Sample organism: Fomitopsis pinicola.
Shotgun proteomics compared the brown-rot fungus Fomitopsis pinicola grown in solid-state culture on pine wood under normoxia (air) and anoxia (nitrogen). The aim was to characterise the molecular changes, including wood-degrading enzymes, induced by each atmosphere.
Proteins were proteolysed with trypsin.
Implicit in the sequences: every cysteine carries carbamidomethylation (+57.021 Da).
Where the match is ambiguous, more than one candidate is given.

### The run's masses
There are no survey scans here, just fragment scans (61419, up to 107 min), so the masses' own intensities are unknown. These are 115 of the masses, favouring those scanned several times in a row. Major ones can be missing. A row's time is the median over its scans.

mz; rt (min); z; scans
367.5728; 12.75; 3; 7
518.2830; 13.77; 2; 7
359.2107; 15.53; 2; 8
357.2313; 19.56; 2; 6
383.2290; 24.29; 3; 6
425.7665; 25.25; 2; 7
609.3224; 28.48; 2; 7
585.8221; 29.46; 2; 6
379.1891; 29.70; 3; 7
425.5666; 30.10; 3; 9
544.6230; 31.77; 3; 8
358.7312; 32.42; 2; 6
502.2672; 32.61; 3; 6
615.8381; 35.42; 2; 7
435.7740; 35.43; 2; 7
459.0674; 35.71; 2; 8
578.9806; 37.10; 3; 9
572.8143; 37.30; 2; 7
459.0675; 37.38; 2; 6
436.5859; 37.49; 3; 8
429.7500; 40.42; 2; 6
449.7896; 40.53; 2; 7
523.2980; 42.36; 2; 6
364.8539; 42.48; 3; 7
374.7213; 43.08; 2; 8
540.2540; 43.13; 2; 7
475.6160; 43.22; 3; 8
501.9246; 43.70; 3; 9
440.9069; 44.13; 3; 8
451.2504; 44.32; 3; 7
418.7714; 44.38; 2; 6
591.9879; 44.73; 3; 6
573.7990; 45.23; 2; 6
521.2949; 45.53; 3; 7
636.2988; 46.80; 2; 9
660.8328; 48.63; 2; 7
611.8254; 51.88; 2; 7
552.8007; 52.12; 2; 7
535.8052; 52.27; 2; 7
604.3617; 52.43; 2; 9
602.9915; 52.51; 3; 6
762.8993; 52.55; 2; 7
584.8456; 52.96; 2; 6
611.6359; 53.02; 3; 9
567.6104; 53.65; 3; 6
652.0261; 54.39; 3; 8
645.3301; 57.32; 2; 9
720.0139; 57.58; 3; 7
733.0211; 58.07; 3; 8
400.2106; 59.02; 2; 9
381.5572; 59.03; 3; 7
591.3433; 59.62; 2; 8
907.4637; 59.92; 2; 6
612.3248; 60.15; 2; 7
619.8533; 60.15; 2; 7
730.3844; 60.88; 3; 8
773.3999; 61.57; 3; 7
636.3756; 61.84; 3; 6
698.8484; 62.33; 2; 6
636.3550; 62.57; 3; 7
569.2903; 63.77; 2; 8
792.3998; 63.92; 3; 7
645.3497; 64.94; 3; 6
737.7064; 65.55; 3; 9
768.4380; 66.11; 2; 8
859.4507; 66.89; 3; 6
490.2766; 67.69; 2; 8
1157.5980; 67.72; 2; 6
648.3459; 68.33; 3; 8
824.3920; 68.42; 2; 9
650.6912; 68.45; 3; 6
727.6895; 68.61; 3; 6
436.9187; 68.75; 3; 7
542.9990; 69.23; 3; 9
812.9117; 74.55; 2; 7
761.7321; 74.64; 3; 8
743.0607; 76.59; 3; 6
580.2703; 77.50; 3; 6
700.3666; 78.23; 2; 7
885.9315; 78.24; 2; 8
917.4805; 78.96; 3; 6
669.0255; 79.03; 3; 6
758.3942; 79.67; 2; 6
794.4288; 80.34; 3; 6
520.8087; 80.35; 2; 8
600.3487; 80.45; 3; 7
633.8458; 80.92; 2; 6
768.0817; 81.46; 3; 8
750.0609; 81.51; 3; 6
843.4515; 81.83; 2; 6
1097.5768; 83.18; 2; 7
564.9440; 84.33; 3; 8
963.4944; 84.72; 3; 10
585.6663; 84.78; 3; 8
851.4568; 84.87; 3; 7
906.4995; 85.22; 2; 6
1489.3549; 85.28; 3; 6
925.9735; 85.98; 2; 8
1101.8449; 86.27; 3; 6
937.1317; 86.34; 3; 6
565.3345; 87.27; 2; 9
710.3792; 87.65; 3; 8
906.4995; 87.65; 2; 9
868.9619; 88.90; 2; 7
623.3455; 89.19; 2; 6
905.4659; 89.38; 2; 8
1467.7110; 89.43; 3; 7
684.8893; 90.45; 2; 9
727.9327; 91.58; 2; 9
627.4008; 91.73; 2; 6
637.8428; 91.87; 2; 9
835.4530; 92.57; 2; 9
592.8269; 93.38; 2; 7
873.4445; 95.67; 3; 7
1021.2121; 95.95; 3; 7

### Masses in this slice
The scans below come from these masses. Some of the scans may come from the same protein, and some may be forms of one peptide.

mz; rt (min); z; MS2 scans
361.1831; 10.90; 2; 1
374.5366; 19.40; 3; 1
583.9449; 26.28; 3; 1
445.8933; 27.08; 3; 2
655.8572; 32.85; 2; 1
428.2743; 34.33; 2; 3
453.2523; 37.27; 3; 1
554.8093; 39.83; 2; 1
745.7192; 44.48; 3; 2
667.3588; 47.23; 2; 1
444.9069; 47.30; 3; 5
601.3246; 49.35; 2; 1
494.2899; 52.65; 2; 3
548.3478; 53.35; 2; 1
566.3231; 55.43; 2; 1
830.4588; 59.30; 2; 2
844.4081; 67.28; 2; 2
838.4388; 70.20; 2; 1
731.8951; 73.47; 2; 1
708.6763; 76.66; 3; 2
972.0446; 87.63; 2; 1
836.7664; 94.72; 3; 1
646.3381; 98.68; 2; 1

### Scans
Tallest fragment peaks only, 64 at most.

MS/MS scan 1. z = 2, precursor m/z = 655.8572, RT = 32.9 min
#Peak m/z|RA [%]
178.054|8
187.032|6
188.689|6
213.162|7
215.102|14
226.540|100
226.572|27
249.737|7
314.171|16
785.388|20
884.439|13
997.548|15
Putative IDs:
1. VDVLVNNAGNAPK, probability 90%
Source protein: NAD-binding protein (FOMPIDRAFT_1037691, S8DZ81, Fomitopsis schrenkii)
Peaks accounted for:
b2 215.102
b3 314.171
y8 785.388
y10 997.548

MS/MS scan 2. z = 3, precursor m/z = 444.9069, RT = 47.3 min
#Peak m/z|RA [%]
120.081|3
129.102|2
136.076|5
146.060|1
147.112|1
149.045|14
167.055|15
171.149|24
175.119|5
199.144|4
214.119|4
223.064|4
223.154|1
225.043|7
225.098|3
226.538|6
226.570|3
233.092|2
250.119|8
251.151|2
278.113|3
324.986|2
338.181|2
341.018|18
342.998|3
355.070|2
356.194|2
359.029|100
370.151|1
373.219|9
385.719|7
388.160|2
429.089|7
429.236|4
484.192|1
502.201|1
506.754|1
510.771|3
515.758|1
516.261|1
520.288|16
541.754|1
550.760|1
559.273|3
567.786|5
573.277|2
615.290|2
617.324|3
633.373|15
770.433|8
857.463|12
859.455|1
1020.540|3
Putative IDs:
1. VVNYSHLFPTR, probability 99%
Source protein: FAD-binding PCMH-type domain-containing protein (FOMPIDRAFT_90942, S8FYJ2, Fomitopsis schrenkii)
Peaks accounted for:
Imm-F 120.081
Imm-Y 136.076
a2 171.149
y1 175.119
b2 199.144
internal SHL 338.181
y3-NH3 356.194
internal YSH-H2O 370.151
y3 373.219
y6²⁺ 385.719
internal YSH 388.160
y7²⁺ 429.236
internal NYSH 502.201
y8²⁺ 510.771
y4 520.288
y9-NH3²⁺ 559.273
y9²⁺ 567.786
y10²⁺ 617.324
y5 633.373
y6 770.433
y7 857.463
y8 1020.540

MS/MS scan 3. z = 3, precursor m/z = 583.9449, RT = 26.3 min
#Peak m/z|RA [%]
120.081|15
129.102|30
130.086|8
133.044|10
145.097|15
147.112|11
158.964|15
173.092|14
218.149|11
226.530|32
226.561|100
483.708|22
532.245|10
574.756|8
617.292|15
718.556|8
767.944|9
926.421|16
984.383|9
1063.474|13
Putative IDs:
1. VGCSIAVHYNADSSAAK, probability 90%
Source protein: NAD-binding protein (FOMPIDRAFT_158748, S8DZD4, Fomitopsis schrenkii)
Peaks accounted for:
a2 129.102
y1-NH3 130.086
Imm-C(cam) 133.044
y3²⁺ 145.097
y1 147.112
y2 218.149
y10²⁺ 532.245
y12²⁺ 617.292
y9 926.421
y10 1063.474

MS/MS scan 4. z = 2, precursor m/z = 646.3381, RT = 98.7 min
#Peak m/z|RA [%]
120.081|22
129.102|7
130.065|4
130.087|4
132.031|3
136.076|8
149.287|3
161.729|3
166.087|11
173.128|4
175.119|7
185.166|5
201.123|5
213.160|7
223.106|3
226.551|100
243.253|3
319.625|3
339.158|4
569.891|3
Putative IDs:
1. VIVADGGWTIGGF, probability 60%
Source protein: NAD-binding protein (FOMPIDRAFT_158748, S8DZD4, Fomitopsis schrenkii), if the peptide is right
Peaks accounted for:
Imm-F 120.081
y1 166.087
a2 185.166
b2 213.160
y2 223.106

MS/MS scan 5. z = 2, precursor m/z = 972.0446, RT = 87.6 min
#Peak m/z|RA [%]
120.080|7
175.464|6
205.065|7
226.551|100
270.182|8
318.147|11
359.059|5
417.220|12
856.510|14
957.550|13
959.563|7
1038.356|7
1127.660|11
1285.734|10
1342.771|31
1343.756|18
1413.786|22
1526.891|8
Putative IDs:
1. VLGM[Oxidation]IAGGTGITPMLQVIR, probability 90%
Source protein: NADH-cytochrome b5 reductase (FOMPIDRAFT_1021945, S8EGN9, Fomitopsis schrenkii)
Peaks accounted for:
internal GM[Oxidation] 205.065
b3 270.182
internal LGM[Oxidation] 318.147
b4 417.220
y7 856.510
y8 957.550
y10 1127.660
y12 1285.734
y13 1342.771
y14 1413.786
y15 1526.891

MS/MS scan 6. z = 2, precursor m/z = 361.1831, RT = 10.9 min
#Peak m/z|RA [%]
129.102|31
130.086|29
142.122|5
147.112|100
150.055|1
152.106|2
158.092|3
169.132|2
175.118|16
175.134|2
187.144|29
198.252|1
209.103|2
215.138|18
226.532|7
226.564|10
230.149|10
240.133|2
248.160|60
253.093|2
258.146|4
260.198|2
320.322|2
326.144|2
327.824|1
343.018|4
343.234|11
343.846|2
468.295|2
Putative IDs: no reliable match

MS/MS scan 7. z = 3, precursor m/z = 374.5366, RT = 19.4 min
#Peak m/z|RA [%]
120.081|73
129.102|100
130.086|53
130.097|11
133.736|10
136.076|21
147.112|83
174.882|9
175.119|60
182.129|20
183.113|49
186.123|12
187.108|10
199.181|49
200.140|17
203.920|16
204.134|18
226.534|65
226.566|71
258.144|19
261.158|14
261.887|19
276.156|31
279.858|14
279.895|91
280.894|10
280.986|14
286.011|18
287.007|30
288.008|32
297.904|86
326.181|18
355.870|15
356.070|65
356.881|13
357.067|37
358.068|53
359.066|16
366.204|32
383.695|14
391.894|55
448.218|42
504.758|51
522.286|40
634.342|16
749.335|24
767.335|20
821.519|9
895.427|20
Putative IDs:
1. LLEDRYAGGK, probability 99%
Source protein: FAD-binding PCMH-type domain-containing protein (FOMPIDRAFT_90942, S8FYJ2, Fomitopsis schrenkii)
Peaks accounted for:
y1-H2O 129.102
y1-NH3 130.086
Imm-Y 136.076
y1 147.112
y2-H2O 186.123
y2-NH3 187.108
a2 199.181
y2 204.134
y3 261.158
y6²⁺ 326.181
y7²⁺ 383.695
y8²⁺ 448.218
y9²⁺ 504.758
y8 895.427

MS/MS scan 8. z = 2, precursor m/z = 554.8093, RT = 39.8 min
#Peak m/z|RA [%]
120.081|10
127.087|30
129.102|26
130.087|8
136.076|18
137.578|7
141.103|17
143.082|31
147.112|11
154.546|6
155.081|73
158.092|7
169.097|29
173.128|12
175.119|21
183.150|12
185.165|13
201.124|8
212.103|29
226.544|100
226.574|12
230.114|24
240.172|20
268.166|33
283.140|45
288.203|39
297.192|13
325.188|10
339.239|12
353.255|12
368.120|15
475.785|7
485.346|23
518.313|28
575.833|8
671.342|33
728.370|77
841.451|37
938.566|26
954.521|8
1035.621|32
Putative IDs:
1. GPIIGPNGDIR, probability 99%
Source protein: NAD-binding protein (FOMPIDRAFT_158748, S8DZD4, Fomitopsis schrenkii)
Peaks accounted for:
a2 127.087
b2 155.081
y1-NH3 158.092
y1 175.119
a3 240.172
b3 268.166
y2 288.203
y6 671.342
y7 728.370
y8 841.451

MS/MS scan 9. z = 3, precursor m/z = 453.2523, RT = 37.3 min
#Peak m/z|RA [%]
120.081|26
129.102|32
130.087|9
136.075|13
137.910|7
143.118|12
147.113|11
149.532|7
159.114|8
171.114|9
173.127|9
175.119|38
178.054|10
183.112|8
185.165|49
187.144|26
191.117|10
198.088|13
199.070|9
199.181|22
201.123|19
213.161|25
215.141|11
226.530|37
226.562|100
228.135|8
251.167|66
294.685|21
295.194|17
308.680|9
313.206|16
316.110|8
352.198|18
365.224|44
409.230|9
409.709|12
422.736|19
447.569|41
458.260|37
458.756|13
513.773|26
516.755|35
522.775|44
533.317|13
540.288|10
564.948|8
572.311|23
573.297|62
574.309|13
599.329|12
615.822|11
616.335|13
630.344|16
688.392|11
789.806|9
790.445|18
Putative IDs:
1. VLLVDDDAVSRR, probability 99%
Source protein: Transcription factor (DAEQUDRAFT_244115, A0A165QSY0, Daedalea quercina)
Peaks accounted for:
y1 175.119
a2 185.165
b2 213.161
y5²⁺ 294.685
y6²⁺ 352.198
y7²⁺ 409.709
precursor-NH3³⁺ 447.569
y9²⁺ 516.755
y10²⁺ 573.297

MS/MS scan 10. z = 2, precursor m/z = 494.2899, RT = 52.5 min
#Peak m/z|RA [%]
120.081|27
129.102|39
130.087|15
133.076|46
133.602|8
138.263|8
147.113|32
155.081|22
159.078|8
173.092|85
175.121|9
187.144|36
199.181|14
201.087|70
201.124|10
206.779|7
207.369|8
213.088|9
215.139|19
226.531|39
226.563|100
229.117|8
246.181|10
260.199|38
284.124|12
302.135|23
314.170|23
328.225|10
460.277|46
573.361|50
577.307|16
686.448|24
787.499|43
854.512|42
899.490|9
Putative IDs:
1. AETLIAELK, probability 99%
Source protein: NAD-binding protein (FOMPIDRAFT_158748, S8DZD4, Fomitopsis schrenkii)
Peaks accounted for:
y1-H2O 129.102
y1-NH3 130.087
y1 147.113
a2 173.092
internal TL-CO 187.144
b2 201.087
internal TL 215.139
y2 260.199
b3-H2O 284.124
b3 302.135
internal IAE 314.170
internal TLI 328.225
y4 460.277
y5 573.361
y6 686.448
y7 787.499

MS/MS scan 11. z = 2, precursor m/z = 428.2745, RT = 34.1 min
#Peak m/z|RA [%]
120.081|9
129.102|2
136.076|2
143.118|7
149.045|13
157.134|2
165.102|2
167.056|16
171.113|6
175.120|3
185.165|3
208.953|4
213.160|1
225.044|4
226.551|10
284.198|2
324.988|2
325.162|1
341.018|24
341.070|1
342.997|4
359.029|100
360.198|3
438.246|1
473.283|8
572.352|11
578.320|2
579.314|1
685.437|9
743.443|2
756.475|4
Putative IDs:
1. VAIVLQGR, probability 99%
Source protein: FAD-binding PCMH-type domain-containing protein (FOMPIDRAFT_90942, S8FYJ2, Fomitopsis schrenkii)
Peaks accounted for:
a2 143.118
b2 171.113
y1 175.120
b3 284.198
y3 360.198
y4 473.283
y5 572.352
y6 685.437
y7 756.475

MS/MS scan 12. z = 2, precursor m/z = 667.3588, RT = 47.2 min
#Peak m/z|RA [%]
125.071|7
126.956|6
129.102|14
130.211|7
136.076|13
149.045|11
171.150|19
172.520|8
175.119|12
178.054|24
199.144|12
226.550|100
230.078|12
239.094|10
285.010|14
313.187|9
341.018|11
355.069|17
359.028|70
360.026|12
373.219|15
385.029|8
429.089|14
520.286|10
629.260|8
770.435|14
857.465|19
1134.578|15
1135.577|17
Putative IDs:
1. VVNYSHLFPTR at M+1, probability 99%
Source protein: FAD-binding PCMH-type domain-containing protein (FOMPIDRAFT_90942, S8FYJ2, Fomitopsis schrenkii)
Peaks accounted for:
Imm-Y 136.076
a2 171.150
y1 175.119
b2 199.144
b3 313.187
y3 373.219
y4 520.286
y6 770.435
y7 857.465
y9 1134.578
y9 isotope 1135.577

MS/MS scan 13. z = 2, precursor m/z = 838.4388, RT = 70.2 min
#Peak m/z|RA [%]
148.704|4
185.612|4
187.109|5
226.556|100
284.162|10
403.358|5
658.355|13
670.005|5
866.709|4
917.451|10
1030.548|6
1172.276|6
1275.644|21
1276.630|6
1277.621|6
Putative IDs:
1. TSLVGTSICVPITDGR, probability 90%
Source protein: Uncharacterized protein (DAEQUDRAFT_808750, A0A165T0R2, Daedalea quercina)
Peaks accounted for:
b3-H2O 284.162
y6 658.355
y8 917.451
y9 1030.548
y12 1275.644

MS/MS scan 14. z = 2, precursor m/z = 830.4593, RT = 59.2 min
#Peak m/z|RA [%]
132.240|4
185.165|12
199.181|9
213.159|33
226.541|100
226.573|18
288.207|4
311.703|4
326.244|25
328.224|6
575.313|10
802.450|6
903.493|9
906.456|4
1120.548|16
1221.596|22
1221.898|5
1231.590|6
Putative IDs:
1. LVLITGCTGGIGQATAK, probability 90%
Source protein: NAD-binding protein (FOMPIDRAFT_158748, S8DZD4, Fomitopsis schrenkii)
Peaks accounted for:
a2 185.165
b2 213.159
b3 326.244
internal LIT 328.224
y6 575.313
y9 802.450
y10 903.493
y12 1120.548
y13 1221.596

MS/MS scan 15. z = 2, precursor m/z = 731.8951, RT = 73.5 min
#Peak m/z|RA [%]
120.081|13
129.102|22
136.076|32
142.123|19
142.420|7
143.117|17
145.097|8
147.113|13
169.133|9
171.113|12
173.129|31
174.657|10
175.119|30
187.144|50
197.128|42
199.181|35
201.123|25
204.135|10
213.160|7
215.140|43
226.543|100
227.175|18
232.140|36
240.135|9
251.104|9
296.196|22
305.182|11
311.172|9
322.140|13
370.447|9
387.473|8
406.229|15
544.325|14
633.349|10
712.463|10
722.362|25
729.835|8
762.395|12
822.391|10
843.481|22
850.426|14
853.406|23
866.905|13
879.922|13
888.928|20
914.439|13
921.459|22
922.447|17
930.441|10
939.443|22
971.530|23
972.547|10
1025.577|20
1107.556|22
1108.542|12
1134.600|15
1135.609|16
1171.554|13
Putative IDs:
1. GISAYQLWQIQR, probability 99%
Source protein: Amidase domain-containing protein (FOMPIDRAFT_1045800, S8FTI5, Fomitopsis schrenkii)
Peaks accounted for:
Imm-Y 136.076
a2 143.117
b2 171.113
y1 175.119
b3-H2O 240.135
b4-H2O 311.172
y4 544.325
y6 843.481
y7 971.530
y8 1134.600
y8 isotope 1135.609

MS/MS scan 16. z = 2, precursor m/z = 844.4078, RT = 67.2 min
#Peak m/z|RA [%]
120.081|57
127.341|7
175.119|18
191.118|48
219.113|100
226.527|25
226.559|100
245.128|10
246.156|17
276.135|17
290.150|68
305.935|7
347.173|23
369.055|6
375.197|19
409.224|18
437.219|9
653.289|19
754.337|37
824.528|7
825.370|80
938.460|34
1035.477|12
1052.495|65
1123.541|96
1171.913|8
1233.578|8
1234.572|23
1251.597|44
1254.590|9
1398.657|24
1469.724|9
Putative IDs:
1. FAAFQANLATYDEAR, probability 99%
Source protein: NAD-binding protein (FOMPIDRAFT_158748, S8DZD4, Fomitopsis schrenkii)
Peaks accounted for:
Imm-F 120.081
y1 175.119
a2 191.118
b2 219.113
y2 246.156
internal FQ 276.135
b3 290.150
internal AFQ 347.173
y3 375.197
a4 409.224
b4 437.219
y5 653.289
y6 754.337
y7 825.370
y8 938.460
y9-NH3 1035.477
y9 1052.495
y10 1123.541
y11-H2O 1233.578
y11-NH3 1234.572
y11 1251.597
y12 1398.657

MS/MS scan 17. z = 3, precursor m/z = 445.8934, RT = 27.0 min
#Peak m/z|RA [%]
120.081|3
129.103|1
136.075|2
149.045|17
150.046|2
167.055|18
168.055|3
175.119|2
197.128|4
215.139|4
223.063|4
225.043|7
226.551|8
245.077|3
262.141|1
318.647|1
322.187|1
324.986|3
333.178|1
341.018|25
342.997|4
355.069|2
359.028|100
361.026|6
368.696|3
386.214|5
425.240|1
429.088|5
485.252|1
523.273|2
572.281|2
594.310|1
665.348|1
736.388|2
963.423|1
Putative IDs:
1. ELDELAAAHPNR, probability 90%
Source protein: a variant or close relative of NADH-cytochrome b5 reductase (FOMPIDRAFT_1021945, S8EGN9, Fomitopsis schrenkii)
Peaks accounted for:
y1 175.119
a2 215.139
y4²⁺ 262.141
y6²⁺ 333.178
y7²⁺ 368.696
y3 386.214
y8²⁺ 425.240
y4 523.273
b11-H2O²⁺ 572.281
y5 594.310
y6 665.348
y7 736.388

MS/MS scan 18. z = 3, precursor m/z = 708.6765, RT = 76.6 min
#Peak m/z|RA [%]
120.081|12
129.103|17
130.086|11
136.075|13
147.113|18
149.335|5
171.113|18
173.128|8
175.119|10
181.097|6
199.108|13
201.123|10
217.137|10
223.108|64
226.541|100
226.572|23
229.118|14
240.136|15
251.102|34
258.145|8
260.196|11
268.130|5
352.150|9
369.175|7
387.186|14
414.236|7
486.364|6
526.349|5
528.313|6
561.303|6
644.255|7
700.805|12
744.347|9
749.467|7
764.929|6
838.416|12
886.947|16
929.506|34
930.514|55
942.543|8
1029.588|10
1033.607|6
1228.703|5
Putative IDs:
1. SYTPTSSDDDLGHFDLLIK, probability 90%
Source protein: NADH-cytochrome b5 reductase (FOMPIDRAFT_1021945, S8EGN9, Fomitopsis schrenkii)
Peaks accounted for:
Imm-F 120.081
y1-H2O 129.103
y1-NH3 130.086
Imm-Y 136.075
y1 147.113
a2 223.108
b2 251.102
y2 260.196
b3 352.150
internal TPTS 387.186
y4 486.364
y9²⁺ 528.313
y15²⁺ 838.416
y16²⁺ 886.947
y8 942.543

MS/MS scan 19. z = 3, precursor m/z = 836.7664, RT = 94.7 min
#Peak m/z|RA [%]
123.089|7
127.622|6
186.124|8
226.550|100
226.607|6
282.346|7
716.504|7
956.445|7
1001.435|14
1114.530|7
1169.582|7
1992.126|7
Putative IDs:
1. LGKPNEMADIVLLLASNGYM[Oxidation]TNK, probability 60%
Source protein: NAD-binding protein (FOMPIDRAFT_158748, S8DZD4, Fomitopsis schrenkii), if the peptide is right
Peaks accounted for:
b9 956.445
y9 1001.435
y10 1114.530
y21²⁺ 1169.582

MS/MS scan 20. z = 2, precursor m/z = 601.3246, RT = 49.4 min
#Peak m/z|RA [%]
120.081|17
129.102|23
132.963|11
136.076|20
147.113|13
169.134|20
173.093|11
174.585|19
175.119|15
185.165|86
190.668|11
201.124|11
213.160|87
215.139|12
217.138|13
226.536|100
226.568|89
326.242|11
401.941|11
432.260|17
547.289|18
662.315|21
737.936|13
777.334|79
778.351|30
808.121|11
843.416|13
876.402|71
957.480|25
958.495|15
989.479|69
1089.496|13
Putative IDs:
1. VLLVDDDAVSR, probability 99%
Source protein: Transcription factor (DAEQUDRAFT_244115, A0A165QSY0, Daedalea quercina)
Peaks accounted for:
y1 175.119
a2 185.165
b2 213.160
b3 326.242
y4 432.260
y5 547.289
y6 662.315
y7 777.334
y8 876.402
y9 989.479

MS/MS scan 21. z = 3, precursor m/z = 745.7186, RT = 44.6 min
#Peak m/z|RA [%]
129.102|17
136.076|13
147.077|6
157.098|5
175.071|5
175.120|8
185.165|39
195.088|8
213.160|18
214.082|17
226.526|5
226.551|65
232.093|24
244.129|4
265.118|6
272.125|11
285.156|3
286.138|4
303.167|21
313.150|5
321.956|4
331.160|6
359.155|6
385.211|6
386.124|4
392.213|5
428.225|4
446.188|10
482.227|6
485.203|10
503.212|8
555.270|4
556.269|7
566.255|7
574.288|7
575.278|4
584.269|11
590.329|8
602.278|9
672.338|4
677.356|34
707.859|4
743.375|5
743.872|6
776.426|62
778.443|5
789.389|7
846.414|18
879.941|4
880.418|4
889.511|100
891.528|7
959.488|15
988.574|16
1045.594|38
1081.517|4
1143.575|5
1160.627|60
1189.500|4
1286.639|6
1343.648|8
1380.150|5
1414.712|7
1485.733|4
Putative IDs:
1. VIYTSSVAAGNGGVIGPHYASSK, probability 99%
Source protein: NAD-binding protein (FOMPIDRAFT_158748, S8DZD4, Fomitopsis schrenkii)
Peaks accounted for:
y1-H2O 129.102
Imm-Y 136.076
a2 185.165
b2 213.160
y3-H2O 303.167
y4 392.213
y5 555.270
y14²⁺ 672.338
y15²⁺ 707.859
y16²⁺ 743.375
y16²⁺ isotope 743.872
y7 789.389
y8 846.414
y19²⁺ 879.941
y9 959.488
y13 1286.639
y14 1343.648
y15 1414.712
y16 1485.733
Probable co-eluting peptide: SSGVDGVIVSNTTVR/2 at m/z 745.89, with b2 175.071, y1 175.120, b3 232.093, b4 331.160, b5 446.188, b6 503.212, y5 590.329, b7 602.278, y6 677.356, y7 776.426, y8 889.511, y9 988.574, y10 1045.594, y11 1160.627

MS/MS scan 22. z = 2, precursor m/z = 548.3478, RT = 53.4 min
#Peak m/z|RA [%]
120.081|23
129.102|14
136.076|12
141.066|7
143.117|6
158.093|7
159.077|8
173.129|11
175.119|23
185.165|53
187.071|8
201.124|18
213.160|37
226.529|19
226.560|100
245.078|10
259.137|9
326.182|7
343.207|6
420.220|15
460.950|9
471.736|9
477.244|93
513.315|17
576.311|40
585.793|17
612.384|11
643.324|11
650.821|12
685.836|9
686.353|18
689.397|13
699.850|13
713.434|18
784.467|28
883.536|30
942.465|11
Putative IDs:
1. IVVATVGLPAR, probability 99%
Source protein: fructose-2,6-bisphosphate 2-phosphatase (DAEQUDRAFT_729825, A0A165NE67, Daedalea quercina)
Peaks accounted for:
y1-NH3 158.093
y1 175.119
a2 185.165
b2 213.160
y3-NH3 326.182
y3 343.207
y5 513.315
y6 612.384
y7 713.434
y8 784.467
y9 883.536

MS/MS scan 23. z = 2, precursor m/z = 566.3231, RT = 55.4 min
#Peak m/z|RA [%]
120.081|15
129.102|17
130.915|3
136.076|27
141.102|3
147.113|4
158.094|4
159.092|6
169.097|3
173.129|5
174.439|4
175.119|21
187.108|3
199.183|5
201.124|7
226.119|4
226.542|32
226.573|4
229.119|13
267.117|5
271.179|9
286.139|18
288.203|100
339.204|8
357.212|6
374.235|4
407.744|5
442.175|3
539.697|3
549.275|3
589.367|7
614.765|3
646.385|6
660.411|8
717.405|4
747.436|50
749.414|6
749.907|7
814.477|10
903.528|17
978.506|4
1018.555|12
Putative IDs:
1. LDGVSATSLIR, probability 99%
Source protein: Transcription factor (DAEQUDRAFT_244115, A0A165QSY0, Daedalea quercina)
Peaks accounted for:
y1-NH3 158.094
internal VS-H2O 169.097
y1 175.119
internal VS 187.108
a2 201.124
b2 229.119
y2-NH3 271.179
b3 286.139
y2 288.203
y5 589.367
y6 660.411
y7 747.436
y9 903.528
y10 1018.555

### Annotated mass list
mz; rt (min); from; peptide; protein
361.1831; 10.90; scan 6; unknown; -
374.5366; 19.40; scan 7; LLEDRYAGGK; FAD-binding PCMH-type domain-containing protein (S8FYJ2)
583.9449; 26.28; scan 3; VGCSIAVHYNADSSAAK; NAD-binding protein (S8DZD4)
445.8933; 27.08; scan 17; ELDELAAAHPNR; a variant or close relative of NADH-cytochrome b5 reductase (S8EGN9)
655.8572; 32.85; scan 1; VDVLVNNAGNAPK; NAD-binding protein (S8DZ81)
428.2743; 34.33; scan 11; VAIVLQGR; FAD-binding PCMH-type domain-containing protein (S8FYJ2)
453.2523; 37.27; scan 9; VLLVDDDAVSRR; Transcription factor (A0A165QSY0)
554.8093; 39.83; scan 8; GPIIGPNGDIR; NAD-binding protein (S8DZD4)
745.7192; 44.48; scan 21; VIYTSSVAAGNGGVIGPHYASSK; NAD-binding protein (S8DZD4)
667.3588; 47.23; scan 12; VVNYSHLFPTR at M+1; FAD-binding PCMH-type domain-containing protein (S8FYJ2)
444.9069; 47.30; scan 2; VVNYSHLFPTR; FAD-binding PCMH-type domain-containing protein (S8FYJ2)
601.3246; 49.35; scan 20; VLLVDDDAVSR; Transcription factor (A0A165QSY0)
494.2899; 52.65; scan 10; AETLIAELK; NAD-binding protein (S8DZD4)
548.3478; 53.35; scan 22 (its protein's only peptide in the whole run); IVVATVGLPAR; fructose-2,6-bisphosphate 2-phosphatase (A0A165NE67) (rests on one peptide)
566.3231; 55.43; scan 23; LDGVSATSLIR; Transcription factor (A0A165QSY0)
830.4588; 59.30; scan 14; LVLITGCTGGIGQATAK; NAD-binding protein (S8DZD4)
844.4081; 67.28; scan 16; FAAFQANLATYDEAR; NAD-binding protein (S8DZD4)
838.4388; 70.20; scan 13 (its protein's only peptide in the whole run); TSLVGTSICVPITDGR; Uncharacterized protein (A0A165T0R2) (rests on one peptide)
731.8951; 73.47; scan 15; GISAYQLWQIQR; Amidase domain-containing protein (S8FTI5)
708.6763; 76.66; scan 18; SYTPTSSDDDLGHFDLLIK; NADH-cytochrome b5 reductase (S8EGN9)
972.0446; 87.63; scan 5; VLGM[Oxidation]IAGGTGITPMLQVIR; NADH-cytochrome b5 reductase (S8EGN9)
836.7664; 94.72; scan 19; LGKPNEMADIVLLLASNGYM[Oxidation]TNK (uncertain); NAD-binding protein (S8DZD4), if the peptide is right
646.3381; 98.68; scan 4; VIVADGGWTIGGF (uncertain); NAD-binding protein (S8DZD4), if the peptide is right

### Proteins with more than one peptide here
- Scans 2, 7, 11 and 12: 3 peptides of FAD-binding PCMH-type domain-containing protein (FOMPIDRAFT_90942, S8FYJ2, Fomitopsis schrenkii). These scans cover residues 10-17, 74-84 and 117-126 of its 526 residues.
- Scans 3, 8, 10, 14, 16 and 21: 6 peptides of NAD-binding protein (FOMPIDRAFT_158748, S8DZD4, Fomitopsis schrenkii). These scans cover residues 51-67, 72-97, 108-122, 146-156 and 193-215 of its 320 residues. Scans 4 and 19 may belong here too.
- Scans 5, 17 and 18: 3 peptides of NADH-cytochrome b5 reductase (FOMPIDRAFT_1021945, S8EGN9, Fomitopsis schrenkii) or of its close relatives.
- Scans 9, 20 and 23: 3 peptides of Transcription factor (DAEQUDRAFT_244115, A0A165QSY0, Daedalea quercina). These scans cover residues 550-561 and 604-614 of its 782 residues.